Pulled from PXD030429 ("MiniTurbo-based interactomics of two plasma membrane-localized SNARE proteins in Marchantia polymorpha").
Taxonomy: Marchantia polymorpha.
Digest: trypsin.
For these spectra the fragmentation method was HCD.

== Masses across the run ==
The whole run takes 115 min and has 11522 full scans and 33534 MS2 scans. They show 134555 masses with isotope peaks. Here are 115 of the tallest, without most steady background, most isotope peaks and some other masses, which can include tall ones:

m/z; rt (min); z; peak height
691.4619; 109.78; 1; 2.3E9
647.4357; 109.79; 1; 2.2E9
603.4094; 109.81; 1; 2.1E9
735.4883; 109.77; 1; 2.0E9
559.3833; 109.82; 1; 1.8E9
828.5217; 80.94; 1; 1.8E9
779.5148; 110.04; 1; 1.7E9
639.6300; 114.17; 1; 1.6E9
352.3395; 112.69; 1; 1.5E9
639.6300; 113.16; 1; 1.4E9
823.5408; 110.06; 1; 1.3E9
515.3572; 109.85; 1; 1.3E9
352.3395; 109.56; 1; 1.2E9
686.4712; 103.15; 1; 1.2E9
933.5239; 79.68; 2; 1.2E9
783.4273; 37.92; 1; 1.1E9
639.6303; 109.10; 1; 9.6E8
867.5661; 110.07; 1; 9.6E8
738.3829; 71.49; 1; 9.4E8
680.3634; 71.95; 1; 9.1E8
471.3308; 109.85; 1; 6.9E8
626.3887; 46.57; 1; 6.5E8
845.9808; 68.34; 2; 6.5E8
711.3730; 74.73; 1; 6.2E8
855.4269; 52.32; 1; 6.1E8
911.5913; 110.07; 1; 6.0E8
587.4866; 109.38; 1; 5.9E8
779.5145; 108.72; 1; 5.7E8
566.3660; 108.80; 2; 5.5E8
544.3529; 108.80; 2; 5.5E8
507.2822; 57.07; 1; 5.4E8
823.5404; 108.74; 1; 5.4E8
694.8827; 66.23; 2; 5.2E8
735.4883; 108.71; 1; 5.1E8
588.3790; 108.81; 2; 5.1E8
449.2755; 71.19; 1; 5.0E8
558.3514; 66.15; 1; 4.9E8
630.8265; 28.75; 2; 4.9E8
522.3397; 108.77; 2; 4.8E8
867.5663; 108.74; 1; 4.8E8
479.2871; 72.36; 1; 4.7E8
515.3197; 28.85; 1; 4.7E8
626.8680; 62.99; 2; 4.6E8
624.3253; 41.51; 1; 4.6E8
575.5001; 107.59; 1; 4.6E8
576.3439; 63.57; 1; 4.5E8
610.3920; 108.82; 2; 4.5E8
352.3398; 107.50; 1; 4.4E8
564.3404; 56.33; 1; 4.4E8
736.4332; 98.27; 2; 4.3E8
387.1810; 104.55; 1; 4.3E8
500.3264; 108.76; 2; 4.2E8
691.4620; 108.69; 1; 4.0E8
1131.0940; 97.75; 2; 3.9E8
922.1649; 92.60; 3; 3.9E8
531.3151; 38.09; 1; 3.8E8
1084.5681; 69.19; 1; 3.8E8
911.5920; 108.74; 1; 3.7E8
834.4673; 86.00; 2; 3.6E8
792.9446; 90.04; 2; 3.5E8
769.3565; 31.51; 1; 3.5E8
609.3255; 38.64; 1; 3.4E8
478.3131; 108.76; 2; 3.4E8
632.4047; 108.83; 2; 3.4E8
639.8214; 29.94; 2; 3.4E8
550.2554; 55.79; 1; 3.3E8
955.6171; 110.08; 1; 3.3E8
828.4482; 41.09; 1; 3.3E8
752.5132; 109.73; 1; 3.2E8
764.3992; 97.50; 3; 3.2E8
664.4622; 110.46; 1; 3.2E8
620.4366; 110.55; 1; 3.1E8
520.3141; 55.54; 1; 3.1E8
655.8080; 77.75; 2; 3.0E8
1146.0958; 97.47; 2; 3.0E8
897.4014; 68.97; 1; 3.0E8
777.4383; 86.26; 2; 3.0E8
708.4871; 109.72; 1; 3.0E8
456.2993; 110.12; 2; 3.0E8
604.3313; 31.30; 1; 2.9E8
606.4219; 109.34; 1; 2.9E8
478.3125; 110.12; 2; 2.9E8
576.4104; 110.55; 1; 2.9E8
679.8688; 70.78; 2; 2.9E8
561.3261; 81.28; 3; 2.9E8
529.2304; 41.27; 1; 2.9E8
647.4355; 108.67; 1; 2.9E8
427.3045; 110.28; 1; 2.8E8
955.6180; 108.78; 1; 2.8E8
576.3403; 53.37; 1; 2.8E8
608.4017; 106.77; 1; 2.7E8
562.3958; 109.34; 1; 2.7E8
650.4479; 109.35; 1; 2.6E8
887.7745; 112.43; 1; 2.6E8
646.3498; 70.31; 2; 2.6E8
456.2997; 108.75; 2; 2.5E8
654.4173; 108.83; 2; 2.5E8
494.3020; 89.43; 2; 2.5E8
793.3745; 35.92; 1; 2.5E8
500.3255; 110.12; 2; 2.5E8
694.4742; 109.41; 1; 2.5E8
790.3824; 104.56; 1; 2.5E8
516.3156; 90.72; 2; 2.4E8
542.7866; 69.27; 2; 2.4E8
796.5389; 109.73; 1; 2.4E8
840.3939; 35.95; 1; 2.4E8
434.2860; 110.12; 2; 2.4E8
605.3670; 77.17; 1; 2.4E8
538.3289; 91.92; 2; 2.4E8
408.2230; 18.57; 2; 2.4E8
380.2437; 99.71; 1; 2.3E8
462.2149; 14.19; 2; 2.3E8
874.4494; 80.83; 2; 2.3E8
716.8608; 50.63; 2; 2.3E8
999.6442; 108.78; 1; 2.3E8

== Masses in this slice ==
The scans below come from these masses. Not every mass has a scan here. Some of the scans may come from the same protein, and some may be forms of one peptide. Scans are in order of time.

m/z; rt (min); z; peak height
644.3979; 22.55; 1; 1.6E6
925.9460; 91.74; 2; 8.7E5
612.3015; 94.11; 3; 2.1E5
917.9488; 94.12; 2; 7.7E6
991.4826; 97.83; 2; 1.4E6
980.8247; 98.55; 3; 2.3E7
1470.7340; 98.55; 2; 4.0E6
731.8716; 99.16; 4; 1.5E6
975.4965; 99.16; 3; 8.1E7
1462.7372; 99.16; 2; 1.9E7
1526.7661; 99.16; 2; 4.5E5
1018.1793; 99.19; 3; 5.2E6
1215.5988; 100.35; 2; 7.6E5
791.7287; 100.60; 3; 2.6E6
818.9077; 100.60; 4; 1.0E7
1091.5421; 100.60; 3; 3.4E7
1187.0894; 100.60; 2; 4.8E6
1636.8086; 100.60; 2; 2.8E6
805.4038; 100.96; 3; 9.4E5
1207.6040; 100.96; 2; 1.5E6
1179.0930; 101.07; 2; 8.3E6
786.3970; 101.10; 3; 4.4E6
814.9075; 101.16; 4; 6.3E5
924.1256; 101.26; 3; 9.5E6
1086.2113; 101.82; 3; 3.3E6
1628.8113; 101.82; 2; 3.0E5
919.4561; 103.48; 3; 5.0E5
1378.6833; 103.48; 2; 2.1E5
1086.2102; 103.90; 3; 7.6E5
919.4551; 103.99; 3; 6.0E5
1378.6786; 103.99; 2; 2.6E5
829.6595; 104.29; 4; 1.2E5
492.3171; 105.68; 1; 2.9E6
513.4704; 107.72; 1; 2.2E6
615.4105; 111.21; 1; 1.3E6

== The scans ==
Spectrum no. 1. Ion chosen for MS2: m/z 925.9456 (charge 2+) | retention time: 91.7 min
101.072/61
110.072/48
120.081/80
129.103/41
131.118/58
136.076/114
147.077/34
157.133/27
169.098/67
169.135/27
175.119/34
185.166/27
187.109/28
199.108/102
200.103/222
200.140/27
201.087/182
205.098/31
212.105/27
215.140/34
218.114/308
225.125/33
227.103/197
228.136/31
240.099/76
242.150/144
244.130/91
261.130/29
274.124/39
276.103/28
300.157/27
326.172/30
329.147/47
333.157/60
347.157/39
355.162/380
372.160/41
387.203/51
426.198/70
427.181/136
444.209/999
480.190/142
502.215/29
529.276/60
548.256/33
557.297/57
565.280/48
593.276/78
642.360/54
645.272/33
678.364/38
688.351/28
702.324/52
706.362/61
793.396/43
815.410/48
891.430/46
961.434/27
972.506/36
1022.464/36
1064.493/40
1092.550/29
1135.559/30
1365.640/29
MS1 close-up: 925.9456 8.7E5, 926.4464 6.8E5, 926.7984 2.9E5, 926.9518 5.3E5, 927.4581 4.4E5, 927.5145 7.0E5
Best candidate: GFQM[Oxidation]ILSGELDSLPEQA [firm, 99%]
Source protein: ATP synthase subunit beta, chloroplastic (atpB, P06284)
Peaks accounted for: 101.072 immonium Q; 120.081 immonium F; 199.108 PE-CO internal; 200.103 y2-H2O; 201.087 y2-NH3; 205.098 b2; 218.114 y2; 227.103 PE internal; 261.130 M[Oxidation]I internal; 276.103 QM[Oxidation] internal; 300.157 GEL internal; 329.147 y3-H2O; 333.157 b3; 347.157 y3; 355.162 PEQ internal; 426.198 y4-H2O; 427.181 y4-NH3; 444.209 y4; 480.190 b4; 529.276 b5-CH4SO; 557.297 y5; 565.280 a5; 593.276 b5; 642.360 b6-CH4SO; 678.364 a6; 688.351 b6-H2O; 706.362 b6; 793.396 b7; 1092.550 b10

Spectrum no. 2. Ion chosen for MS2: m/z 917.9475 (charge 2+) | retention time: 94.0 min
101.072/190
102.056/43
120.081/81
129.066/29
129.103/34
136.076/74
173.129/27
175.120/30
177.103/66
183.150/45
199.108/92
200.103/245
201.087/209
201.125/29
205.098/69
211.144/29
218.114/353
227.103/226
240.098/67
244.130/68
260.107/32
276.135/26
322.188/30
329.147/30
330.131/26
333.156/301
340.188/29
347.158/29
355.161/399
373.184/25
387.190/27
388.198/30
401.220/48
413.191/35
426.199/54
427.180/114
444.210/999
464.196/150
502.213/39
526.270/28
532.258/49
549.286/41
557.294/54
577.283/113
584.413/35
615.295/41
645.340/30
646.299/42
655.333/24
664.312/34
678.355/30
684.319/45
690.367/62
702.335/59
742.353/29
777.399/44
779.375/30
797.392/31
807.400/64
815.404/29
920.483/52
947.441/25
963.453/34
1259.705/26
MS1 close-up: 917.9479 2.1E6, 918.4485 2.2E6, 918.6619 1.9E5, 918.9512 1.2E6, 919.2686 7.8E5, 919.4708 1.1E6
Against scan 1, this peptide measures about 16.00 Da lighter. Recurring here: scan 1's b2, b3, y2, y3, y4 and y5. Shifted by that mass: that scan's b4 to 464.196, b5 to 577.283, b6 to 690.367, b7 to 777.399.
Best candidate: GFQMILSGELDSLPEQA [firm, 99%]
Source protein: ATP synthase subunit beta, chloroplastic (atpB, P06284)
Peaks accounted for: 101.072 immonium Q; 102.056 immonium E; 120.081 immonium F; 173.129 LS-CO internal; 177.103 a2; 183.150 LP-CO internal; 199.108 PE-CO internal; 200.103 y2-H2O; 201.087 y2-NH3; 201.125 LS internal; 205.098 b2; 211.144 LP internal; 218.114 y2; 227.103 PE internal; 260.107 QM internal; 276.135 FQ internal; 329.147 y3-H2O; 330.131 y3-NH3; 333.156 b3; 340.188 LPE internal; 347.158 y3; 355.161 PEQ internal; 387.190 LSGE internal; 426.199 y4-H2O; 427.180 y4-NH3; 444.210 y4; 464.196 b4; 549.286 a5; 557.294 y5; 577.283 b5; 690.367 b6; 777.399 b7; 963.453 b9

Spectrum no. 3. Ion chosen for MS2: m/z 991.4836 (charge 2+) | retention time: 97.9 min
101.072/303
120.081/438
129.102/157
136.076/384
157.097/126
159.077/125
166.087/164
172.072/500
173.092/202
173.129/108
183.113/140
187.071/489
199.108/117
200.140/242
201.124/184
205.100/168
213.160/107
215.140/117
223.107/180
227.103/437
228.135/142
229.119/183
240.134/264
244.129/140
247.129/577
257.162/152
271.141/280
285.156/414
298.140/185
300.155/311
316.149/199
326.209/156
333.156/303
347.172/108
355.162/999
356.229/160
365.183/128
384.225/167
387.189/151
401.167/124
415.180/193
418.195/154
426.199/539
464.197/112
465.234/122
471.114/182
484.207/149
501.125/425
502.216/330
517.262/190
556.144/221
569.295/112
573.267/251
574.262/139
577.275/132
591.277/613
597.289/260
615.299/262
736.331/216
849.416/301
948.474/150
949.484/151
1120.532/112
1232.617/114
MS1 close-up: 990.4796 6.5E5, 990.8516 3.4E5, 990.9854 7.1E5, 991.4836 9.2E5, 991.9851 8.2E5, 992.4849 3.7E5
Against scan 2, this peptide measures about 147.07 Da heavier. Shared peaks include that scan's b2, b3, b4 and b5. Moved by the same mass: scan 2's y2 to 365.183 (y3 here), y4 to 591.277 (y5 here).
Best candidate: GFQMILSGELDSLPEQAF [good, 85%]
Source protein: ATP synthase subunit beta, chloroplastic (atpB, P06284)
Peaks accounted for: 101.072 immonium Q; 120.081 immonium F; 166.087 y1; 205.100 b2; 333.156 b3; 347.172 y3-H2O; 365.183 y3; 464.197 b4; 573.267 y5-H2O; 577.275 b5; 591.277 y5

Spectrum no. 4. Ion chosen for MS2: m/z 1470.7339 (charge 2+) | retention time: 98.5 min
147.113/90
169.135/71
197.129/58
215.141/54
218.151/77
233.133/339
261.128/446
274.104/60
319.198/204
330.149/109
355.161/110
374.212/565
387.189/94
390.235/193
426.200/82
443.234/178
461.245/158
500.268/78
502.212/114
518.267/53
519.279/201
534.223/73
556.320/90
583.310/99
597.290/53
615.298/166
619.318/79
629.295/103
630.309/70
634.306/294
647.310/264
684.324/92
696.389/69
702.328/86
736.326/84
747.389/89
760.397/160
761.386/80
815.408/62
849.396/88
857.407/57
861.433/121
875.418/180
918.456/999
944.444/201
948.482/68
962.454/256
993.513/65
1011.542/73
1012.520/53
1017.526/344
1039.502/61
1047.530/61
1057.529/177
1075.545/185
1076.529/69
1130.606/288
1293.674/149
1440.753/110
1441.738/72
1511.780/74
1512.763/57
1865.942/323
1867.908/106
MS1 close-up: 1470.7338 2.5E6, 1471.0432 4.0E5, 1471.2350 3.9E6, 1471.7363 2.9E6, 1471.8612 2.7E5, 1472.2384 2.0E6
Best candidate: M[Oxidation]ILSGELDSLPEQAFYLVGNIDEATAK [firm, 99%]
Source protein: ATP synthase subunit beta, chloroplastic (atpB, P06284)
Peaks accounted for: 147.113 y1; 197.129 b2-CH4SO; 218.151 y2; 233.133 a2; 261.128 b2; 274.104 SGE internal; 319.198 y3; 355.161 PEQ internal; 374.212 b3; 387.189 LSGE internal; 390.235 y4; 426.200 PEQA internal; 443.234 b4-H2O; 461.245 b4; 518.267 b5; 519.279 y5; 583.310 b6-CH4SO; 619.318 a6; 629.295 b6-H2O; 634.306 y6; 647.310 b6; 747.389 y7; 760.397 b7; 857.407 b8-H2O; 861.433 y8; 875.418 b8; 918.456 y9; 944.444 b9-H2O; 962.454 b9; 1011.542 b10-CH4SO; 1017.526 y10; 1057.529 b10-H2O; 1075.545 b10; 1130.606 y11; 1293.674 y12; 1440.753 y13; 1511.780 y14; 1865.942 y17

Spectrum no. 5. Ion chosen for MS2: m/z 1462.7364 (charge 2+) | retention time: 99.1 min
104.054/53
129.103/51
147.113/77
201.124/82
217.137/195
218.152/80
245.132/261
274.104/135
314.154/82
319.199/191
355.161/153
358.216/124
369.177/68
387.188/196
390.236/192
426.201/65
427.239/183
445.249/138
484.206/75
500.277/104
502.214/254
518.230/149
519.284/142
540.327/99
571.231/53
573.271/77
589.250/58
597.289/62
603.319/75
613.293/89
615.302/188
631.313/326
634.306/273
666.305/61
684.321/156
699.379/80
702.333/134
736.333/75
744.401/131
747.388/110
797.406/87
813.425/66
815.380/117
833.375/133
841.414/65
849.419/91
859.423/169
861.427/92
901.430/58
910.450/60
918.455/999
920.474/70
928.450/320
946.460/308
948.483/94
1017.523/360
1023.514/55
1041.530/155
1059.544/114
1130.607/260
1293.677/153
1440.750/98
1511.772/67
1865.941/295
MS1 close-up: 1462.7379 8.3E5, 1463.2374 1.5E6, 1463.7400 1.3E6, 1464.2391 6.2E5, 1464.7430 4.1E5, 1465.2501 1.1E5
Relative to scan 4, the neutral mass is about 15.99 Da lighter. Recurring here: that scan's y8, y9, y10, y11, y12, y13, y14 and y17. Moved by the same mass: that scan's b2 to 245.132, b3 to 358.216, b4 to 445.249, b6 to 631.313, b7 to 744.401.
Best candidate: MILSGELDSLPEQAFYLVGNIDEATAK [firm, 99%]
Source protein: ATP synthase subunit beta, chloroplastic (atpB, P06284)
Peaks accounted for: 104.054 immonium M; 129.103 y1-H2O; 147.113 y1; 201.124 y2-NH3; 217.137 a2; 218.152 y2; 245.132 b2; 274.104 SGE internal; 319.199 y3; 355.161 PEQ internal; 358.216 b3; 387.188 LSGE internal; 390.236 y4; 426.201 PEQA internal; 427.239 b4-H2O; 445.249 b4; 519.284 y5; 573.271 PEQAF internal; 603.319 a6; 631.313 b6; 634.306 y6; 736.333 PEQAFY internal; 744.401 b7; 747.388 y7; 841.414 b8-H2O; 859.423 b8; 861.427 y8; 901.430 y9-NH3; 918.455 y9; 928.450 b9-H2O; 946.460 b9; 1017.523 y10; 1041.530 b10-H2O; 1059.544 b10; 1130.607 y11; 1293.677 y12; 1440.750 y13; 1511.772 y14; 1865.941 y17

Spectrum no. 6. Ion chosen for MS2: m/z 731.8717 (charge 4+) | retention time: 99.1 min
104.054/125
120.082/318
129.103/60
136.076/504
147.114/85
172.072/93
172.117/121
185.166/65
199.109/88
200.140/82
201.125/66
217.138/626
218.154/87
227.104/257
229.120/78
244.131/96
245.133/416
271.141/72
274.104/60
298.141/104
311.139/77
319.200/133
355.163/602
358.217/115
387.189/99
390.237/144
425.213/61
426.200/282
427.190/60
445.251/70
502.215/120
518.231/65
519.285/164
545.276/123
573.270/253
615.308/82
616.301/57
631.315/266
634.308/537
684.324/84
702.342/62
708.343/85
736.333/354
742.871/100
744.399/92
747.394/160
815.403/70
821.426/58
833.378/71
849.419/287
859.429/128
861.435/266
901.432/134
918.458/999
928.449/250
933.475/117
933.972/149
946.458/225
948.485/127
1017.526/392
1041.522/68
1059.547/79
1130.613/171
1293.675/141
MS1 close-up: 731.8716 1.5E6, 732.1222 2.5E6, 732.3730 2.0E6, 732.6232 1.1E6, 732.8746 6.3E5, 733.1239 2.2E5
The same neutral mass as scan 5, in a different charge state and at about the same time. The peaks in common include scan 5's y5, y6, y7, y8, y9, y10, y11 and y12.
Best candidate: MILSGELDSLPEQAFYLVGNIDEATAK [firm, 99%]
Source protein: ATP synthase subunit beta, chloroplastic (atpB, P06284)
Peaks accounted for: 104.054 immonium M; 120.082 immonium F; 129.103 y1-H2O; 136.076 immonium Y; 147.114 y1; 172.072 GN internal; 199.109 PE-CO internal; 200.140 y2-H2O; 201.125 y2-NH3; 217.138 a2; 218.154 y2; 227.104 PE internal; 229.120 LD internal; 244.131 ATA internal; 245.133 b2; 271.141 VGN internal; 274.104 SGE internal; 311.139 FY internal; 319.200 y3; 355.163 PEQ internal; 358.217 b3; 387.189 LSGE internal; 390.237 y4; 426.200 PEQA internal; 445.251 b4; 519.285 y5; 573.270 PEQAF internal; 616.301 y6-H2O; 631.315 b6; 634.308 y6; 736.333 PEQAFY internal; 744.399 b7; 747.394 y7; 859.429 b8; 861.435 y8; 901.432 y9-NH3; 918.458 y9; 928.449 b9-H2O; 933.475 y17^2; 933.972 y17^2 13C; 946.458 b9; 1017.526 y10; 1059.547 b10; 1130.613 y11; 1293.675 y12

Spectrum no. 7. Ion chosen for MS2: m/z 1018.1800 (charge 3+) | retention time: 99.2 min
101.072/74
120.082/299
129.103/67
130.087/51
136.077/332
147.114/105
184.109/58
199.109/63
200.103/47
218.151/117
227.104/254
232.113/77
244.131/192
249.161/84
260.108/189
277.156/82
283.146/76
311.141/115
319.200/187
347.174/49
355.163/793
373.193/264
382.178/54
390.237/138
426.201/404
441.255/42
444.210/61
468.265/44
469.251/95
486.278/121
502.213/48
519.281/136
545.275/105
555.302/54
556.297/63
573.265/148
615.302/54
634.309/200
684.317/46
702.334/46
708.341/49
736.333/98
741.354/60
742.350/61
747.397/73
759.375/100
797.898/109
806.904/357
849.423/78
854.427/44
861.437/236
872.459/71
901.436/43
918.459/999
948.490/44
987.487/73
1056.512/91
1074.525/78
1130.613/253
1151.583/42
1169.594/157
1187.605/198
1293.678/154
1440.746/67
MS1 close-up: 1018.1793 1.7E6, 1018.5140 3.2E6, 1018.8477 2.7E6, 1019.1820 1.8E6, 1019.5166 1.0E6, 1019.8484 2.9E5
Compared with scan 5, this peptide measures about 128.06 Da heavier. The two peak together, so the shorter may have broken off the longer in the ion source. Recurring here: scan 5's y5, y6, y7, y8, y9, y11, y12 and y13. Shifted by that mass: scan 5's b2 to 373.193 (b3 here), b3 to 486.278 (b4 here), b6 to 759.375 (b7 here), b7 to 872.459 (b8 here), b8 to 987.487 (b9 here).
Best candidate: QMILSGELDSLPEQAFYLVGNIDEATAK [firm, 99%]
Source protein: ATP synthase subunit beta, chloroplastic (atpB, P06284)
Peaks accounted for: 101.072 a1; 120.082 immonium F; 129.103 y1-H2O; 130.087 y1-NH3; 136.077 immonium Y; 147.114 y1; 199.109 PE-CO internal; 200.103 QA internal; 218.151 y2; 227.104 PE internal; 232.113 a2; 244.131 ATA internal; 249.161 YL-CO internal; 260.108 b2; 277.156 YL internal; 283.146 FY-CO internal; 311.141 FY internal; 319.200 y3; 347.174 QAF internal; 355.163 PEQ internal; 373.193 b3; 382.178 AFY internal; 390.237 y4; 426.201 PEQA internal; 468.265 b4-H2O; 469.251 b4-NH3; 486.278 b4; 519.281 y5; 555.302 b5-H2O; 634.309 y6; 736.333 PEQAFY internal; 742.350 b7-NH3; 747.397 y7; 759.375 b7; 861.437 y8; 872.459 b8; 901.436 y9-NH3; 918.459 y9; 987.487 b9; 1056.512 b10-H2O; 1074.525 b10; 1130.613 y11; 1169.594 b11-H2O; 1187.605 b11; 1293.678 y12; 1440.746 y13

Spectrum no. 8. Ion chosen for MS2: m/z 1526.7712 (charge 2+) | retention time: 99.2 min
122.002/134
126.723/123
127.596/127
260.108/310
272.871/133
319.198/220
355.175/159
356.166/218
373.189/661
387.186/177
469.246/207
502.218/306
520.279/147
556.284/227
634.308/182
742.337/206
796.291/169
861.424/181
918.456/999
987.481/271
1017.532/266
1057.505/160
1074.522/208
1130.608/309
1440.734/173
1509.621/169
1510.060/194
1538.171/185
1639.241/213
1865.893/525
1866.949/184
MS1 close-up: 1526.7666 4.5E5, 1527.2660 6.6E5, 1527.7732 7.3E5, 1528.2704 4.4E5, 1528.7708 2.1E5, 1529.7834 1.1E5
The same neutral mass as scan 7, at another charge and at about the same time. Shared peaks include that scan's b9, b10, y3, y6, y8, y9, y11 and y13.
Best candidate: QMILSGELDSLPEQAFYLVGNIDEATAK [good, 90%]
Source protein: ATP synthase subunit beta, chloroplastic (atpB, P06284)
Peaks accounted for: 260.108 b2; 319.198 y3; 355.175 b3-H2O; 356.166 b3-NH3; 373.189 b3; 387.186 LSGE internal; 469.246 b4-NH3; 556.284 b5-NH3; 634.308 y6; 742.337 b7-NH3; 861.424 y8; 918.456 y9; 987.481 b9; 1017.532 y10; 1057.505 b10-NH3; 1074.522 b10; 1130.608 y11; 1440.734 y13; 1865.893 y17

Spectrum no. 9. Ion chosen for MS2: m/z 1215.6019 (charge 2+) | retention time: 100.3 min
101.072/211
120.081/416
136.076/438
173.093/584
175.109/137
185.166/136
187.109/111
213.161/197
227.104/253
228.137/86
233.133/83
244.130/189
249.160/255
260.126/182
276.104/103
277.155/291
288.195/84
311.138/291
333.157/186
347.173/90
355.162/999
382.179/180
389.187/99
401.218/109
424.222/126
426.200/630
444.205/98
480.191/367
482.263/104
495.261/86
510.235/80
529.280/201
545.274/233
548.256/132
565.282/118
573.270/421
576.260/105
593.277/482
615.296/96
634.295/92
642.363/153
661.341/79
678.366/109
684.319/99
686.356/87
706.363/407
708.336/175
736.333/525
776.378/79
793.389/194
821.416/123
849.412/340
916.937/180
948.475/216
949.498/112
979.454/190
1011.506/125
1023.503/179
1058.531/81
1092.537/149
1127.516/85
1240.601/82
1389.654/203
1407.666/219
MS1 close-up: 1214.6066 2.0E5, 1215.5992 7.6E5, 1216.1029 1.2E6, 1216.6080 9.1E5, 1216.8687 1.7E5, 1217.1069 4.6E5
Against scan 1, the neutral mass is about 579.31 Da heavier. The peaks in common include scan 1's b3, b4, b5, b6, b7 and b10. Moved by the same mass: that scan's y4 to 1023.503 (y9 here).
Best candidate: GFQM[Oxidation]ILSGELDSLPEQAFYLVG [good, 90%]
Source protein: ATP synthase subunit beta, chloroplastic (atpB, P06284)
Peaks accounted for: 101.072 immonium Q; 120.081 immonium F; 136.076 immonium Y; 175.109 y2; 288.195 y3; 333.157 b3; 347.173 QAF internal; 355.162 PEQ internal; 389.187 QM[Oxidation]I internal; 424.222 FYL internal; 426.200 PEQA internal; 480.191 b4; 495.261 AFYL internal; 510.235 QAFY internal; 529.280 b5-CH4SO; 565.282 a5; 573.270 PEQAF internal; 576.260 b5-NH3; 593.277 b5; 642.363 b6-CH4SO; 678.366 a6; 706.363 b6; 736.333 PEQAFY internal; 776.378 b7-NH3; 793.389 b7; 979.454 b9; 1023.503 y9; 1092.537 b10; 1389.654 b13-H2O; 1407.666 b13

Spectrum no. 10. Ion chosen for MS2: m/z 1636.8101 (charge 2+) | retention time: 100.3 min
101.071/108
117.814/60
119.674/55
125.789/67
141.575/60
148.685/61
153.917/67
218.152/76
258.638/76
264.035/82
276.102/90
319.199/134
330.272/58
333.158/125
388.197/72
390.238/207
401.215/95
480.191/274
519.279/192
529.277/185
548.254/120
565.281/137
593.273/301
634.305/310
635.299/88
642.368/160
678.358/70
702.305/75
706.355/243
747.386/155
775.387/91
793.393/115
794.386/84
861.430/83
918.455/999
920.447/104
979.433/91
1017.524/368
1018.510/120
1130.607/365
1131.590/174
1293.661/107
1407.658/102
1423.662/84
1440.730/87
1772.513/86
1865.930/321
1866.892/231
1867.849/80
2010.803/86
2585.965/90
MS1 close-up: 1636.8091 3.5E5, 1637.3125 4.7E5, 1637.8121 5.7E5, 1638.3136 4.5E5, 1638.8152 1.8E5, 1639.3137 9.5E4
Against scan 4, this peptide measures about 332.15 Da heavier. Shared peaks include scan 4's y7, y8, y9, y10, y11, y12, y13 and y17. Moved by the same mass: that scan's b2 to 593.273 (b5 here), b3 to 706.355 (b6 here), b4 to 793.393 (b7 here).
Best candidate: GFQM[Oxidation]ILSGELDSLPEQAFYLVGNIDEATAK [firm, 99%]
Source protein: ATP synthase subunit beta, chloroplastic (atpB, P06284)
Peaks accounted for: 101.071 immonium Q; 218.152 y2; 276.102 QM[Oxidation] internal; 319.199 y3; 333.158 b3; 390.238 y4; 480.191 b4; 519.279 y5; 529.277 b5-CH4SO; 565.281 a5; 593.273 b5; 634.305 y6; 706.355 b6; 747.386 y7; 775.387 b7-H2O; 793.393 b7; 861.430 y8; 918.455 y9; 1017.524 y10; 1130.607 y11; 1293.661 y12; 1407.658 b13; 1440.730 y13; 1865.930 y17

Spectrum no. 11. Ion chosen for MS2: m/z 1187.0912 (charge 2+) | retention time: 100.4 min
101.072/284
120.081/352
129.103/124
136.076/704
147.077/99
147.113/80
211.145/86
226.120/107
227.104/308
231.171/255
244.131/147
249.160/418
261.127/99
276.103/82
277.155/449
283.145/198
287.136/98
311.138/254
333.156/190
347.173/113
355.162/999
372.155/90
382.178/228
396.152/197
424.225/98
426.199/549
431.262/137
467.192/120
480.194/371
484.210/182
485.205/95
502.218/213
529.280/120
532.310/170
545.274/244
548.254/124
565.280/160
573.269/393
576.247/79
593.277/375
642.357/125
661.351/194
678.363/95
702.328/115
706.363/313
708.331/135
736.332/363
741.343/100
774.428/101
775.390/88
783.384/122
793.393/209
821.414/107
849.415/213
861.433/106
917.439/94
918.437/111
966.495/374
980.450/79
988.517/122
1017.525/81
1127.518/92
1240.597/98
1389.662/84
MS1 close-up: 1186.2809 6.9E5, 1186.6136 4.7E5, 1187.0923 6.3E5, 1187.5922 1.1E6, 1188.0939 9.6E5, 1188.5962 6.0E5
Compared with scan 9, the neutral mass is about 57.02 Da lighter. The peaks in common include scan 9's b3, b4, b5, b6 and b7. Shifted by that mass: scan 9's y3 to 231.171 (y2 here), y9 to 966.495 (y8 here).
Best candidate: GFQM[Oxidation]ILSGELDSLPEQAFYLV [good, 90%]
Source protein: ATP synthase subunit beta, chloroplastic (atpB, P06284)
Peaks accounted for: 101.072 immonium Q; 120.081 immonium F; 136.076 immonium Y; 231.171 y2; 333.156 b3; 347.173 QAF internal; 355.162 PEQ internal; 382.178 AFY internal; 424.225 FYL internal; 426.199 PEQA internal; 480.194 b4; 529.280 b5-CH4SO; 565.280 a5; 573.269 PEQAF internal; 576.247 b5-NH3; 593.277 b5; 678.363 a6; 706.363 b6; 736.332 PEQAFY internal; 775.390 b7-H2O; 793.393 b7; 966.495 y8; 1389.662 b13-H2O

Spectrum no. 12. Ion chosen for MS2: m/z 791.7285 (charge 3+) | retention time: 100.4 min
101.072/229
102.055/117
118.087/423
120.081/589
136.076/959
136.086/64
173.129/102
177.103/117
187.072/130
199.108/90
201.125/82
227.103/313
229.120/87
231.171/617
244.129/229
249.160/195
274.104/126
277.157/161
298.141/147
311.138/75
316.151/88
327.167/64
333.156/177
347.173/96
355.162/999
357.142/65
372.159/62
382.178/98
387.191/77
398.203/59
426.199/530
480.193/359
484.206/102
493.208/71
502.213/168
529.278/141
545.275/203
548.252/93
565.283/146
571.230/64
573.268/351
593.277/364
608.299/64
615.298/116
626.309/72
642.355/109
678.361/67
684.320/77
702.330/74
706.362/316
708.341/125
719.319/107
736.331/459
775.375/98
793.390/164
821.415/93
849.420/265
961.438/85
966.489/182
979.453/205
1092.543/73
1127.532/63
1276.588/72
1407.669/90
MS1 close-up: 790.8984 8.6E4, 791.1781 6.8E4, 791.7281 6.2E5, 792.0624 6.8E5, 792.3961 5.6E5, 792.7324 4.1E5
Same neutral mass as scan 11, in a different charge state and at about the same time. Recurring here: that scan's b3, b4, b5, b6, b7, y2 and y8.
Best candidate: GFQM[Oxidation]ILSGELDSLPEQAFYLV [firm, 99%]
Source protein: ATP synthase subunit beta, chloroplastic (atpB, P06284)
Peaks accounted for: 101.072 immonium Q; 102.055 immonium E; 118.087 y1; 120.081 immonium F; 136.076 immonium Y; 173.129 LS-CO internal; 177.103 a2; 187.072 GE internal; 199.108 PE-CO internal; 201.125 LS internal; 227.103 PE internal; 229.120 LD internal; 231.171 y2; 249.160 YL-CO internal; 274.104 SGE internal; 277.157 YL internal; 298.141 LDS-H2O internal; 311.138 FY internal; 316.151 LDS internal; 333.156 b3; 347.173 QAF internal; 355.162 PEQ internal; 382.178 AFY internal; 387.191 LSGE internal; 426.199 PEQA internal; 480.193 b4; 529.278 b5-CH4SO; 565.283 a5; 573.268 PEQAF internal; 593.277 b5; 678.361 a6; 706.362 b6; 736.331 PEQAFY internal; 775.375 b7-H2O; 793.390 b7; 961.438 b9-H2O; 966.489 y8; 979.453 b9; 1092.543 b10; 1276.588 b12-H2O

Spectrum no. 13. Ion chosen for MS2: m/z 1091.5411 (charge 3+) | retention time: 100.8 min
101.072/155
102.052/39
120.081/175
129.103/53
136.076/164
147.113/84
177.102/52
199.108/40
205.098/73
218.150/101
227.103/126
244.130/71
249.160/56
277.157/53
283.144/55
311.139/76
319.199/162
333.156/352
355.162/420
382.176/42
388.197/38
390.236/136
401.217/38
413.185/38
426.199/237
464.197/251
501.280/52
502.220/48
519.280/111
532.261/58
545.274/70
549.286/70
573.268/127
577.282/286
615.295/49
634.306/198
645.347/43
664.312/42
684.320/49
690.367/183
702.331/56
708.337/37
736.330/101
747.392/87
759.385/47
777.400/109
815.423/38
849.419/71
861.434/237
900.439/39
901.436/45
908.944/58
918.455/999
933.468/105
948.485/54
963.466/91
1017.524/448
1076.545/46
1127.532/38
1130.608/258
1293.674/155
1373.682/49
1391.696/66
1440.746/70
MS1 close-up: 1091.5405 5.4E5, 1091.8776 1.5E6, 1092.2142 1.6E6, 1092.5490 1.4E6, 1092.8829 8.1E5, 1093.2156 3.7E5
Same neutral mass as scan 10, at another charge and at about the same time. A modification may sit on another residue here, which would move the fragments between the two sites. The peaks in common include that scan's y6, y7, y8, y9, y10, y11, y12 and y13.
Best candidate: GFQMILSGELDSLP[Oxidation]EQAFYLVGNIDEATAK [firm, 99%]
Source protein: ATP synthase subunit beta, chloroplastic (atpB, P06284)
Peaks accounted for: 101.072 immonium Q; 120.081 immonium F; 129.103 y1-H2O; 136.076 immonium Y; 147.113 y1; 177.102 a2; 205.098 b2; 218.150 y2; 244.130 ATA internal; 249.160 YL-CO internal; 277.157 YL internal; 283.144 FY-CO internal; 311.139 FY internal; 319.199 y3; 333.156 b3; 382.176 AFY internal; 390.236 y4; 464.197 b4; 519.280 y5; 549.286 a5; 577.282 b5; 634.306 y6; 690.367 b6; 747.392 y7; 759.385 b7-H2O; 777.400 b7; 861.434 y8; 900.439 y9-H2O; 901.436 y9-NH3; 918.455 y9; 963.466 b9; 1017.524 y10; 1076.545 b10; 1130.608 y11; 1293.674 y12; 1373.682 b13-H2O; 1391.696 b13; 1440.746 y13

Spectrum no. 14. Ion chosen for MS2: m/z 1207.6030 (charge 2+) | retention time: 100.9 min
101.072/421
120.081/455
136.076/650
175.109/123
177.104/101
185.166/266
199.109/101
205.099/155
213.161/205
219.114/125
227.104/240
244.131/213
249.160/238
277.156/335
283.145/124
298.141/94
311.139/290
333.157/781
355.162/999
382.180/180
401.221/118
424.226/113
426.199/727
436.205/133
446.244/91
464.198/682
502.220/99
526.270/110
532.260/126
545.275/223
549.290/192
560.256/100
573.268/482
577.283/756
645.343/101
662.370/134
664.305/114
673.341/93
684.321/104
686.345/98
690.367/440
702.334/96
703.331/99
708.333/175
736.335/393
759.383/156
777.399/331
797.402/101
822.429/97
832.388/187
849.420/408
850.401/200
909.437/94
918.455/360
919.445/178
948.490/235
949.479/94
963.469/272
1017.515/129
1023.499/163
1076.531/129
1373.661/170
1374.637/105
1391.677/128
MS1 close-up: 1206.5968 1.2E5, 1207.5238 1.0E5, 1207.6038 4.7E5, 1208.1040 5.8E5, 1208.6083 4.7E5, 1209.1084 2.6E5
Against scan 9, this peptide measures about 16.00 Da lighter. Recurring here: scan 9's b3 and y2. Moved by the same mass: that scan's b4 to 464.198, b5 to 577.283, b6 to 690.367, b7 to 777.399, b9 to 963.469.
Best candidate: GFQMILSGELDSLPEQAFYLVG [good, 90%]
Source protein: ATP synthase subunit beta, chloroplastic (atpB, P06284)
Peaks accounted for: 101.072 immonium Q; 120.081 immonium F; 136.076 immonium Y; 175.109 y2; 177.104 a2; 205.099 b2; 333.157 b3; 355.162 PEQ internal; 382.180 AFY internal; 424.226 FYL internal; 426.199 PEQA internal; 436.205 a4; 464.198 b4; 549.290 a5; 560.256 b5-NH3; 573.268 PEQAF internal; 577.283 b5; 662.370 a6; 673.341 b6-NH3; 690.367 b6; 736.335 PEQAFY internal; 759.383 b7-H2O; 777.399 b7; 909.437 y8-NH3; 963.469 b9

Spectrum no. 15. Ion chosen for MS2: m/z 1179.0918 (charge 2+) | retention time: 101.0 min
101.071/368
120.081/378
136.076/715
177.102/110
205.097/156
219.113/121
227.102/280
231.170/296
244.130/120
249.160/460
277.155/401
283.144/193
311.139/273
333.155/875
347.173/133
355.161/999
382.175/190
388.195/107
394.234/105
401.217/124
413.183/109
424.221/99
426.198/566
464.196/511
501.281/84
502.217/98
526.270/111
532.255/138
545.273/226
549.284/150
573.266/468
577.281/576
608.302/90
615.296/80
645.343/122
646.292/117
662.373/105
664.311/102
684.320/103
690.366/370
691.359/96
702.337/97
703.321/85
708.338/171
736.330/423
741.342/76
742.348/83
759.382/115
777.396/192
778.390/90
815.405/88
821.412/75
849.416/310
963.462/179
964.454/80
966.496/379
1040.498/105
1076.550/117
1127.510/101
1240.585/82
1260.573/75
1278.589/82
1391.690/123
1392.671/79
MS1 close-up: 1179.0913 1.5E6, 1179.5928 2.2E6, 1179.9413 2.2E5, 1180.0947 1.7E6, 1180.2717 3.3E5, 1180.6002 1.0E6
Relative to scan 12, the neutral mass is about 15.99 Da lighter. Shared peaks include that scan's b3, y2 and y8. Moved by the same mass: that scan's b4 to 464.196, b5 to 577.281, b6 to 690.366, b7 to 777.396, b9 to 963.462.
Best candidate: GFQMILSGELDSLPEQAFYLV [firm, 99%]
Source protein: ATP synthase subunit beta, chloroplastic (atpB, P06284)
Peaks accounted for: 101.071 immonium Q; 120.081 immonium F; 136.076 immonium Y; 177.102 a2; 205.097 b2; 231.170 y2; 333.155 b3; 347.173 QAF internal; 355.161 PEQ internal; 382.175 AFY internal; 394.234 y3; 424.221 FYL internal; 426.198 PEQA internal; 464.196 b4; 549.284 a5; 573.266 PEQAF internal; 577.281 b5; 662.373 a6; 690.366 b6; 736.330 PEQAFY internal; 759.382 b7-H2O; 777.396 b7; 963.462 b9; 966.496 y8; 1076.550 b10; 1391.690 b13

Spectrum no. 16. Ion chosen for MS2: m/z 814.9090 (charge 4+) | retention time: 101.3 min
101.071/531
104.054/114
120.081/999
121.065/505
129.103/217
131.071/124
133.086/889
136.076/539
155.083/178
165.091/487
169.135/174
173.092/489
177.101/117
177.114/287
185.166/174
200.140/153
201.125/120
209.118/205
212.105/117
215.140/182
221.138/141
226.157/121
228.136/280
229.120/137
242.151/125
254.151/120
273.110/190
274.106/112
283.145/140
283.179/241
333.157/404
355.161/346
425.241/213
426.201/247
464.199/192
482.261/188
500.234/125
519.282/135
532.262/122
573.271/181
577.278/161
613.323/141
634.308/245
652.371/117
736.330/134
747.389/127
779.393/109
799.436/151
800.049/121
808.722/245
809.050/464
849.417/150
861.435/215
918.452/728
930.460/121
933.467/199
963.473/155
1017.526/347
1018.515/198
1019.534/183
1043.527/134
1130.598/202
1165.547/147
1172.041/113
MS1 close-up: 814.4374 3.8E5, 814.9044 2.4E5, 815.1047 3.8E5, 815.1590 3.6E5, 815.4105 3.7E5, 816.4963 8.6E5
Against scan 13, this peptide measures about 15.99 Da lighter. The peaks in common include that scan's b9, y5, y6, y7, y8, y9, y10 and y11.
Best candidate: GFQMILSGELDSLPEQAFYLVGNIDEATAK [good, 90%]
Source protein: ATP synthase subunit beta, chloroplastic (atpB, P06284)
Peaks accounted for: 101.071 immonium Q; 104.054 immonium M; 120.081 immonium F; 129.103 y1-H2O; 136.076 immonium Y; 177.101 a2; 200.140 y2-H2O; 201.125 y2-NH3; 274.106 SGE internal; 333.157 b3; 355.161 PEQ internal; 426.201 PEQA internal; 464.199 b4; 519.282 y5; 573.271 PEQAF internal; 577.278 b5; 634.308 y6; 736.330 PEQAFY internal; 747.389 y7; 861.435 y8; 918.452 y9; 933.467 y17^2; 963.473 b9; 1017.526 y10; 1130.598 y11

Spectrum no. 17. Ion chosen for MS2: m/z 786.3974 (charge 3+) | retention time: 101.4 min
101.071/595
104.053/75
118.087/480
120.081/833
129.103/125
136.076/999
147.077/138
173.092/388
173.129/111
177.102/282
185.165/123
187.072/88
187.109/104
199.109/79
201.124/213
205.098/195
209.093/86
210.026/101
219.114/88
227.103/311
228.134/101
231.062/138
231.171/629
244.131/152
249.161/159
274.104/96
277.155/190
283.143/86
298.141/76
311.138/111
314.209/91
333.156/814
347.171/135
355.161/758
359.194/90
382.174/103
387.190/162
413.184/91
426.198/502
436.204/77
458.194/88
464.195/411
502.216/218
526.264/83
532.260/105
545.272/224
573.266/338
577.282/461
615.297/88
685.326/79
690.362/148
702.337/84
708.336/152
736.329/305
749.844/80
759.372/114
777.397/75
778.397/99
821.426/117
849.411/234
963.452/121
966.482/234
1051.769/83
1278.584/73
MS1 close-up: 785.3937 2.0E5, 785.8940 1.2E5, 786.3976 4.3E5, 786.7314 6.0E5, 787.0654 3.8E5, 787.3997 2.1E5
The same neutral mass as scan 15, at another charge and at about the same time. Recurring here: scan 15's b3, b4, b5, b6, b7, b9, y2 and y8.
Best candidate: GFQMILSGELDSLPEQAFYLV [firm, 99%]
Source protein: ATP synthase subunit beta, chloroplastic (atpB, P06284)
Peaks accounted for: 101.071 immonium Q; 104.053 immonium M; 118.087 y1; 120.081 immonium F; 136.076 immonium Y; 173.129 LS-CO internal; 177.102 a2; 187.072 GE internal; 199.109 PE-CO internal; 201.124 LS internal; 205.098 b2; 209.093 PE-H2O internal; 219.114 AF internal; 227.103 PE internal; 231.171 y2; 249.161 YL-CO internal; 274.104 SGE internal; 277.155 YL internal; 283.143 FY-CO internal; 311.138 FY internal; 314.209 ILS internal; 333.156 b3; 347.171 QAF internal; 355.161 PEQ internal; 382.174 AFY internal; 387.190 LSGE internal; 426.198 PEQA internal; 436.204 a4; 464.195 b4; 573.266 PEQAF internal; 577.282 b5; 690.362 b6; 736.329 PEQAFY internal; 759.372 b7-H2O; 777.397 b7; 963.452 b9; 966.482 y8; 1278.584 b12

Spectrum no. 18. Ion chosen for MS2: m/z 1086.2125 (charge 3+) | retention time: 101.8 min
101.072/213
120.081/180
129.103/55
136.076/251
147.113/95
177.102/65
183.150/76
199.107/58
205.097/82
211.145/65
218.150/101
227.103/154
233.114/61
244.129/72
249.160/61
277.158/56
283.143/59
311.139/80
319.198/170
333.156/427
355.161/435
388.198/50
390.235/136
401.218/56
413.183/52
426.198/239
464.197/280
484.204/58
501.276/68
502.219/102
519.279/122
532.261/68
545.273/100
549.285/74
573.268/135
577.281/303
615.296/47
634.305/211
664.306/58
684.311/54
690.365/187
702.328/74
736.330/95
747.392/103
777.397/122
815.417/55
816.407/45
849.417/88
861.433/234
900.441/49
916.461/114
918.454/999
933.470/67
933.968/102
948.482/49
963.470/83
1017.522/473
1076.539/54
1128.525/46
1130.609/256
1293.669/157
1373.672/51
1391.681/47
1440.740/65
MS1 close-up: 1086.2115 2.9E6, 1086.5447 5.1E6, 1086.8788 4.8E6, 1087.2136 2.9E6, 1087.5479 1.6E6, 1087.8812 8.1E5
Same neutral mass as scan 16, at another charge and at about the same time. Recurring here: that scan's y5, y6, y7, y8, y9, y10, y11 and y17^2.
Best candidate: GFQMILSGELDSLPEQAFYLVGNIDEATAK [firm, 99%]
Source protein: ATP synthase subunit beta, chloroplastic (atpB, P06284)
Peaks accounted for: 101.072 immonium Q; 120.081 immonium F; 129.103 y1-H2O; 136.076 immonium Y; 147.113 y1; 177.102 a2; 183.150 LP-CO internal; 199.107 PE-CO internal; 205.097 b2; 211.145 LP internal; 218.150 y2; 227.103 PE internal; 244.129 ATA internal; 249.160 YL-CO internal; 277.158 YL internal; 283.143 FY-CO internal; 311.139 FY internal; 319.198 y3; 333.156 b3; 355.161 PEQ internal; 390.235 y4; 426.198 PEQA internal; 464.197 b4; 519.279 y5; 549.285 a5; 573.268 PEQAF internal; 577.281 b5; 634.305 y6; 690.365 b6; 736.330 PEQAFY internal; 747.392 y7; 777.397 b7; 816.407 b8-H2O; 861.433 y8; 900.441 y9-H2O; 918.454 y9; 933.470 y17^2; 933.968 y17^2 13C; 963.470 b9; 1017.522 y10; 1076.539 b10; 1130.609 y11; 1293.669 y12; 1373.672 b13-H2O; 1391.681 b13; 1440.740 y13

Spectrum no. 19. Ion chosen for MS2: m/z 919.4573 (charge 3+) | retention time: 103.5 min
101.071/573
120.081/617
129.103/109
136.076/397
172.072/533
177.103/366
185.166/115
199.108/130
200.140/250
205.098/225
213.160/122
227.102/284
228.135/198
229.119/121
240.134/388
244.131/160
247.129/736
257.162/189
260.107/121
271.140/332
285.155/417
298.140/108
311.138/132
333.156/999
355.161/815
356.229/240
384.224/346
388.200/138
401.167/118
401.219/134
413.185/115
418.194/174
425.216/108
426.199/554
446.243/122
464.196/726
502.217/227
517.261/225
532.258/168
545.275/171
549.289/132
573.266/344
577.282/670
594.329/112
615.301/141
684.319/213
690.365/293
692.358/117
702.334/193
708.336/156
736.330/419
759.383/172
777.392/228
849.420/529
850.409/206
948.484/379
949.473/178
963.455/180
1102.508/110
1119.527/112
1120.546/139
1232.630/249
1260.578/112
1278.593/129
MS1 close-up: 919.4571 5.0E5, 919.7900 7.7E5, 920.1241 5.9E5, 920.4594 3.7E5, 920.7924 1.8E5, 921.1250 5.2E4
Against scan 14, the neutral mass is about 342.16 Da heavier. Recurring here: that scan's b2, b3, b4, b5, b6, b7 and b9. Moved by the same mass: scan 14's y2 to 517.261 (y5 here).
Best candidate: GFQMILSGELDSLPEQAFYLVGNID [good, 90%]
Source protein: ATP synthase subunit beta, chloroplastic (atpB, P06284)
Peaks accounted for: 101.071 immonium Q; 120.081 immonium F; 136.076 immonium Y; 177.103 a2; 205.098 b2; 229.119 y2-H2O; 247.129 y2; 271.140 VGN internal; 285.155 GNI internal; 333.156 b3; 355.161 PEQ internal; 384.224 LVGN internal; 401.167 y4-NH3; 418.194 y4; 426.199 PEQA internal; 464.196 b4; 517.261 y5; 549.289 a5; 573.266 PEQAF internal; 577.282 b5; 690.365 b6; 736.330 PEQAFY internal; 759.383 b7-H2O; 777.392 b7; 963.455 b9; 1278.593 b12

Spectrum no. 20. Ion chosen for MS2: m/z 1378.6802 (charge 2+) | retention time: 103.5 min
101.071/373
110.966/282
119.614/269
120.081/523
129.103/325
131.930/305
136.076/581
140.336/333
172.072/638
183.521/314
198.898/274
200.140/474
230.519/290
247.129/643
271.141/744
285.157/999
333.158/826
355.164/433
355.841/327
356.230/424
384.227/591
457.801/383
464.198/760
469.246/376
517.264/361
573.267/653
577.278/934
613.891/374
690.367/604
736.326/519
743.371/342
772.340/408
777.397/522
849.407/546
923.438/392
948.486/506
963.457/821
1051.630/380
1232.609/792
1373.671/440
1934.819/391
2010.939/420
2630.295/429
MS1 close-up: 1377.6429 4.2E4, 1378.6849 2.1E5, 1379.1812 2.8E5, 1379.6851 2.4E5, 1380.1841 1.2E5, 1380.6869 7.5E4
The same neutral mass as scan 19, in a different charge state and at about the same time. Recurring here: that scan's b3, b4, b5, b6, b7, b9, y2 and y5.
Best candidate: GFQMILSGELDSLPEQAFYLVGNID [good, 90%]
Source protein: ATP synthase subunit beta, chloroplastic (atpB, P06284)
Peaks accounted for: 101.071 immonium Q; 120.081 immonium F; 136.076 immonium Y; 247.129 y2; 271.141 VGN internal; 285.157 GNI internal; 333.158 b3; 355.164 PEQ internal; 384.227 LVGN internal; 464.198 b4; 517.264 y5; 573.267 PEQAF internal; 577.278 b5; 690.367 b6; 777.397 b7; 963.457 b9; 1373.671 b13-H2O

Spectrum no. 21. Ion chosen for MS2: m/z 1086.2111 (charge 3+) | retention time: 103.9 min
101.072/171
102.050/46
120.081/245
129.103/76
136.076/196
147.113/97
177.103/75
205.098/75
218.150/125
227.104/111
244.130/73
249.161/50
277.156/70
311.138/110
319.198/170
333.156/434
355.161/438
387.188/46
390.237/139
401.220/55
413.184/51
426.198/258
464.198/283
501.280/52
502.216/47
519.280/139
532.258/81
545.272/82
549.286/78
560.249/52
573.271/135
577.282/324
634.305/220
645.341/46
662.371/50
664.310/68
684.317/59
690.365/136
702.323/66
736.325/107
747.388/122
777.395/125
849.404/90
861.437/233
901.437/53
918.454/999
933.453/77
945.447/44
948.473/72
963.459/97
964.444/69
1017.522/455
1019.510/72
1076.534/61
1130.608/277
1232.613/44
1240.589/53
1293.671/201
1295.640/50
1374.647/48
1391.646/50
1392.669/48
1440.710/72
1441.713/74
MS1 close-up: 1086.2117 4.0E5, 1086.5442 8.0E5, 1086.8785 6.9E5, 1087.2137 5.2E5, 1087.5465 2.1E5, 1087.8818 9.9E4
Same precursor as scan 18, but 2 min later. Shared peaks include that scan's y5, y6, y7, y8, y9, y10, y11 and y12.
Best candidate: GFQMILSGELDSLPEQAFYLVGNIDEATAK [firm, 99%]
Source protein: ATP synthase subunit beta, chloroplastic (atpB, P06284)
Peaks accounted for: 101.072 immonium Q; 120.081 immonium F; 129.103 y1-H2O; 136.076 immonium Y; 147.113 y1; 177.103 a2; 205.098 b2; 218.150 y2; 227.104 PE internal; 244.130 ATA internal; 249.161 YL-CO internal; 277.156 YL internal; 311.138 FY internal; 319.198 y3; 333.156 b3; 355.161 PEQ internal; 387.188 LSGE internal; 390.237 y4; 426.198 PEQA internal; 464.198 b4; 519.280 y5; 549.286 a5; 560.249 b5-NH3; 573.271 PEQAF internal; 577.282 b5; 634.305 y6; 662.371 a6; 690.365 b6; 747.388 y7; 777.395 b7; 861.437 y8; 901.437 y9-NH3; 918.454 y9; 945.447 b9-H2O; 963.459 b9; 1017.522 y10; 1076.534 b10; 1130.608 y11; 1293.671 y12; 1374.647 b13-NH3

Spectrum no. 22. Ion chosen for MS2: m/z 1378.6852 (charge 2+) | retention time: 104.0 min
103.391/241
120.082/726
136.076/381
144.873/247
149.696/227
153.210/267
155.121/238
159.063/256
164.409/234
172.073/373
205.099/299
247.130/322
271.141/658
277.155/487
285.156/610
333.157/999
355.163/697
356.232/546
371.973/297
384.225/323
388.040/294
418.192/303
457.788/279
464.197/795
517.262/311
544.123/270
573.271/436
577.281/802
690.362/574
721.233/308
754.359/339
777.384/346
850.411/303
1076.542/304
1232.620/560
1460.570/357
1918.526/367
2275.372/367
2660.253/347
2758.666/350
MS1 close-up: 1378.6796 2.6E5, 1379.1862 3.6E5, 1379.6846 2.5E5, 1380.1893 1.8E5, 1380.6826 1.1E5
Same neutral mass as scan 19, at another charge. Shared peaks include scan 19's b3, b4, b5, b6, b7, y2, y4 and y5.
Best candidate: GFQMILSGELDSLPEQAFYLVGNID [good, 90%]
Source protein: ATP synthase subunit beta, chloroplastic (atpB, P06284)
Peaks accounted for: 120.082 immonium F; 136.076 immonium Y; 205.099 b2; 247.130 y2; 271.141 VGN internal; 285.156 GNI internal; 333.157 b3; 355.163 PEQ internal; 384.225 LVGN internal; 418.192 y4; 464.197 b4; 517.262 y5; 573.271 PEQAF internal; 577.281 b5; 690.362 b6; 777.384 b7; 1076.542 b10

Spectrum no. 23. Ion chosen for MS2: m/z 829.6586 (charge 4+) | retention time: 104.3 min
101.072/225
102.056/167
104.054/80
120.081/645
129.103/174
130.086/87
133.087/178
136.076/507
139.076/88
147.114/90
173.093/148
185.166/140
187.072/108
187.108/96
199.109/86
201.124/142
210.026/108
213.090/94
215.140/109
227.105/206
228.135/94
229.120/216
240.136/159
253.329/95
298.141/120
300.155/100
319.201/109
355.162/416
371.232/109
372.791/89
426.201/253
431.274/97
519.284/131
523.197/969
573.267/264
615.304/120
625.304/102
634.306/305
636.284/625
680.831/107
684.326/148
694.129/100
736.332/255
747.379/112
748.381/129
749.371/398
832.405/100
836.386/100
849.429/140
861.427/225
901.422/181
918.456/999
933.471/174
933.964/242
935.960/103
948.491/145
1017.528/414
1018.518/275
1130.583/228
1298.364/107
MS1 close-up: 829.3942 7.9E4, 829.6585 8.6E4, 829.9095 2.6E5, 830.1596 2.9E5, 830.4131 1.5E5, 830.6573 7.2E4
Best candidate: [Carbamyl]-GFQM[Oxidation]ILSGELDSLPEQAFYLVGNIDEATAK [tentative, 40%]
Source protein: ATP synthase subunit beta, chloroplastic (atpB, P06284), if the peptide is right
Peaks accounted for: 101.072 immonium Q; 102.056 immonium E; 104.054 immonium M; 120.081 immonium F; 129.103 y1-H2O; 130.086 y1-NH3; 136.076 immonium Y; 147.114 y1; 173.093 AT internal; 187.072 GE internal; 187.108 y4-NH3^2; 199.109 PE-CO internal; 201.124 y2-NH3; 227.105 PE internal; 228.135 NI internal; 229.120 LD internal; 300.155 GEL internal; 319.201 y3; 355.162 PEQ internal; 371.232 ILSG internal; 426.201 PEQA internal; 519.284 y5; 523.197 b4; 573.267 PEQAF internal; 634.306 y6; 636.284 b5; 736.332 PEQAFY internal; 747.379 y7; 749.371 b6; 836.386 b7; 861.427 y8; 901.422 y9-NH3; 918.456 y9; 933.471 y17^2; 933.964 y17^2 13C; 1017.528 y10; 1130.583 y11

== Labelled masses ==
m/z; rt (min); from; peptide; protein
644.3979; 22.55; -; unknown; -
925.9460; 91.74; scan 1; GFQM[Oxidation]ILSGELDSLPEQA; atpB
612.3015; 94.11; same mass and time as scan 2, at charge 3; GFQMILSGELDSLPEQA; atpB
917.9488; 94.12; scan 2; GFQMILSGELDSLPEQA; atpB
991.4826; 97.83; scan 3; GFQMILSGELDSLPEQAF; atpB
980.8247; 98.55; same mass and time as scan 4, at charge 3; M[Oxidation]ILSGELDSLPEQAFYLVGNIDEATAK; atpB
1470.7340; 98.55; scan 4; M[Oxidation]ILSGELDSLPEQAFYLVGNIDEATAK; atpB
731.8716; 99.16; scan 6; MILSGELDSLPEQAFYLVGNIDEATAK; atpB
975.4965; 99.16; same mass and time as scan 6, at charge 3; MILSGELDSLPEQAFYLVGNIDEATAK; atpB
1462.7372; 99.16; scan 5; MILSGELDSLPEQAFYLVGNIDEATAK; atpB
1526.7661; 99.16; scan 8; QMILSGELDSLPEQAFYLVGNIDEATAK; atpB
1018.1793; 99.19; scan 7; QMILSGELDSLPEQAFYLVGNIDEATAK; atpB
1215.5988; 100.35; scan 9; GFQM[Oxidation]ILSGELDSLPEQAFYLVG; atpB
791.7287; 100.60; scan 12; GFQM[Oxidation]ILSGELDSLPEQAFYLV; atpB
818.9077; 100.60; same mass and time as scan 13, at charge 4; GFQMILSGELDSLP[Oxidation]EQAFYLVGNIDEATAK; atpB
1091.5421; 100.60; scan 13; GFQMILSGELDSLP[Oxidation]EQAFYLVGNIDEATAK; atpB
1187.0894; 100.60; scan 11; GFQM[Oxidation]ILSGELDSLPEQAFYLV; atpB
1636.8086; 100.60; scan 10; GFQM[Oxidation]ILSGELDSLPEQAFYLVGNIDEATAK; atpB
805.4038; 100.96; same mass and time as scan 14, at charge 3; GFQMILSGELDSLPEQAFYLVG; atpB
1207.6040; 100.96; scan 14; GFQMILSGELDSLPEQAFYLVG; atpB
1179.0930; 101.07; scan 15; GFQMILSGELDSLPEQAFYLV; atpB
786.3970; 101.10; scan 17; GFQMILSGELDSLPEQAFYLV; atpB
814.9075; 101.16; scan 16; GFQMILSGELDSLPEQAFYLVGNIDEATAK; atpB
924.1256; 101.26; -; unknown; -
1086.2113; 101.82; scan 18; GFQMILSGELDSLPEQAFYLVGNIDEATAK; atpB
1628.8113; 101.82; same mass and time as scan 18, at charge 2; GFQMILSGELDSLPEQAFYLVGNIDEATAK; atpB
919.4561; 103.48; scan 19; GFQMILSGELDSLPEQAFYLVGNID; atpB
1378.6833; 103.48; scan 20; GFQMILSGELDSLPEQAFYLVGNID; atpB
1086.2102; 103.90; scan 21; GFQMILSGELDSLPEQAFYLVGNIDEATAK; atpB
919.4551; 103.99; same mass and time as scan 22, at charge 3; GFQMILSGELDSLPEQAFYLVGNID; atpB
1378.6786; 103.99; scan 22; GFQMILSGELDSLPEQAFYLVGNID; atpB
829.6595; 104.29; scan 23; [Carbamyl]-GFQM[Oxidation]ILSGELDSLPEQAFYLVGNIDEATAK (only a guess); atpB, if the peptide is right
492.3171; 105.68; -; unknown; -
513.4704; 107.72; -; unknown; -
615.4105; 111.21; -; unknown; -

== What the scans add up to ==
- Scans 1, 2, 3, 4, 5, 6, 7, 8, 9, 10, 11, 12, 13, 14, 15, 16, 17, 18, 19, 20, 21 and 22: 8 peptides of ATP synthase subunit beta, chloroplastic (atpB, P06284). These scans cover residues 455-484 of its 492 residues. Scan 23 may belong here too.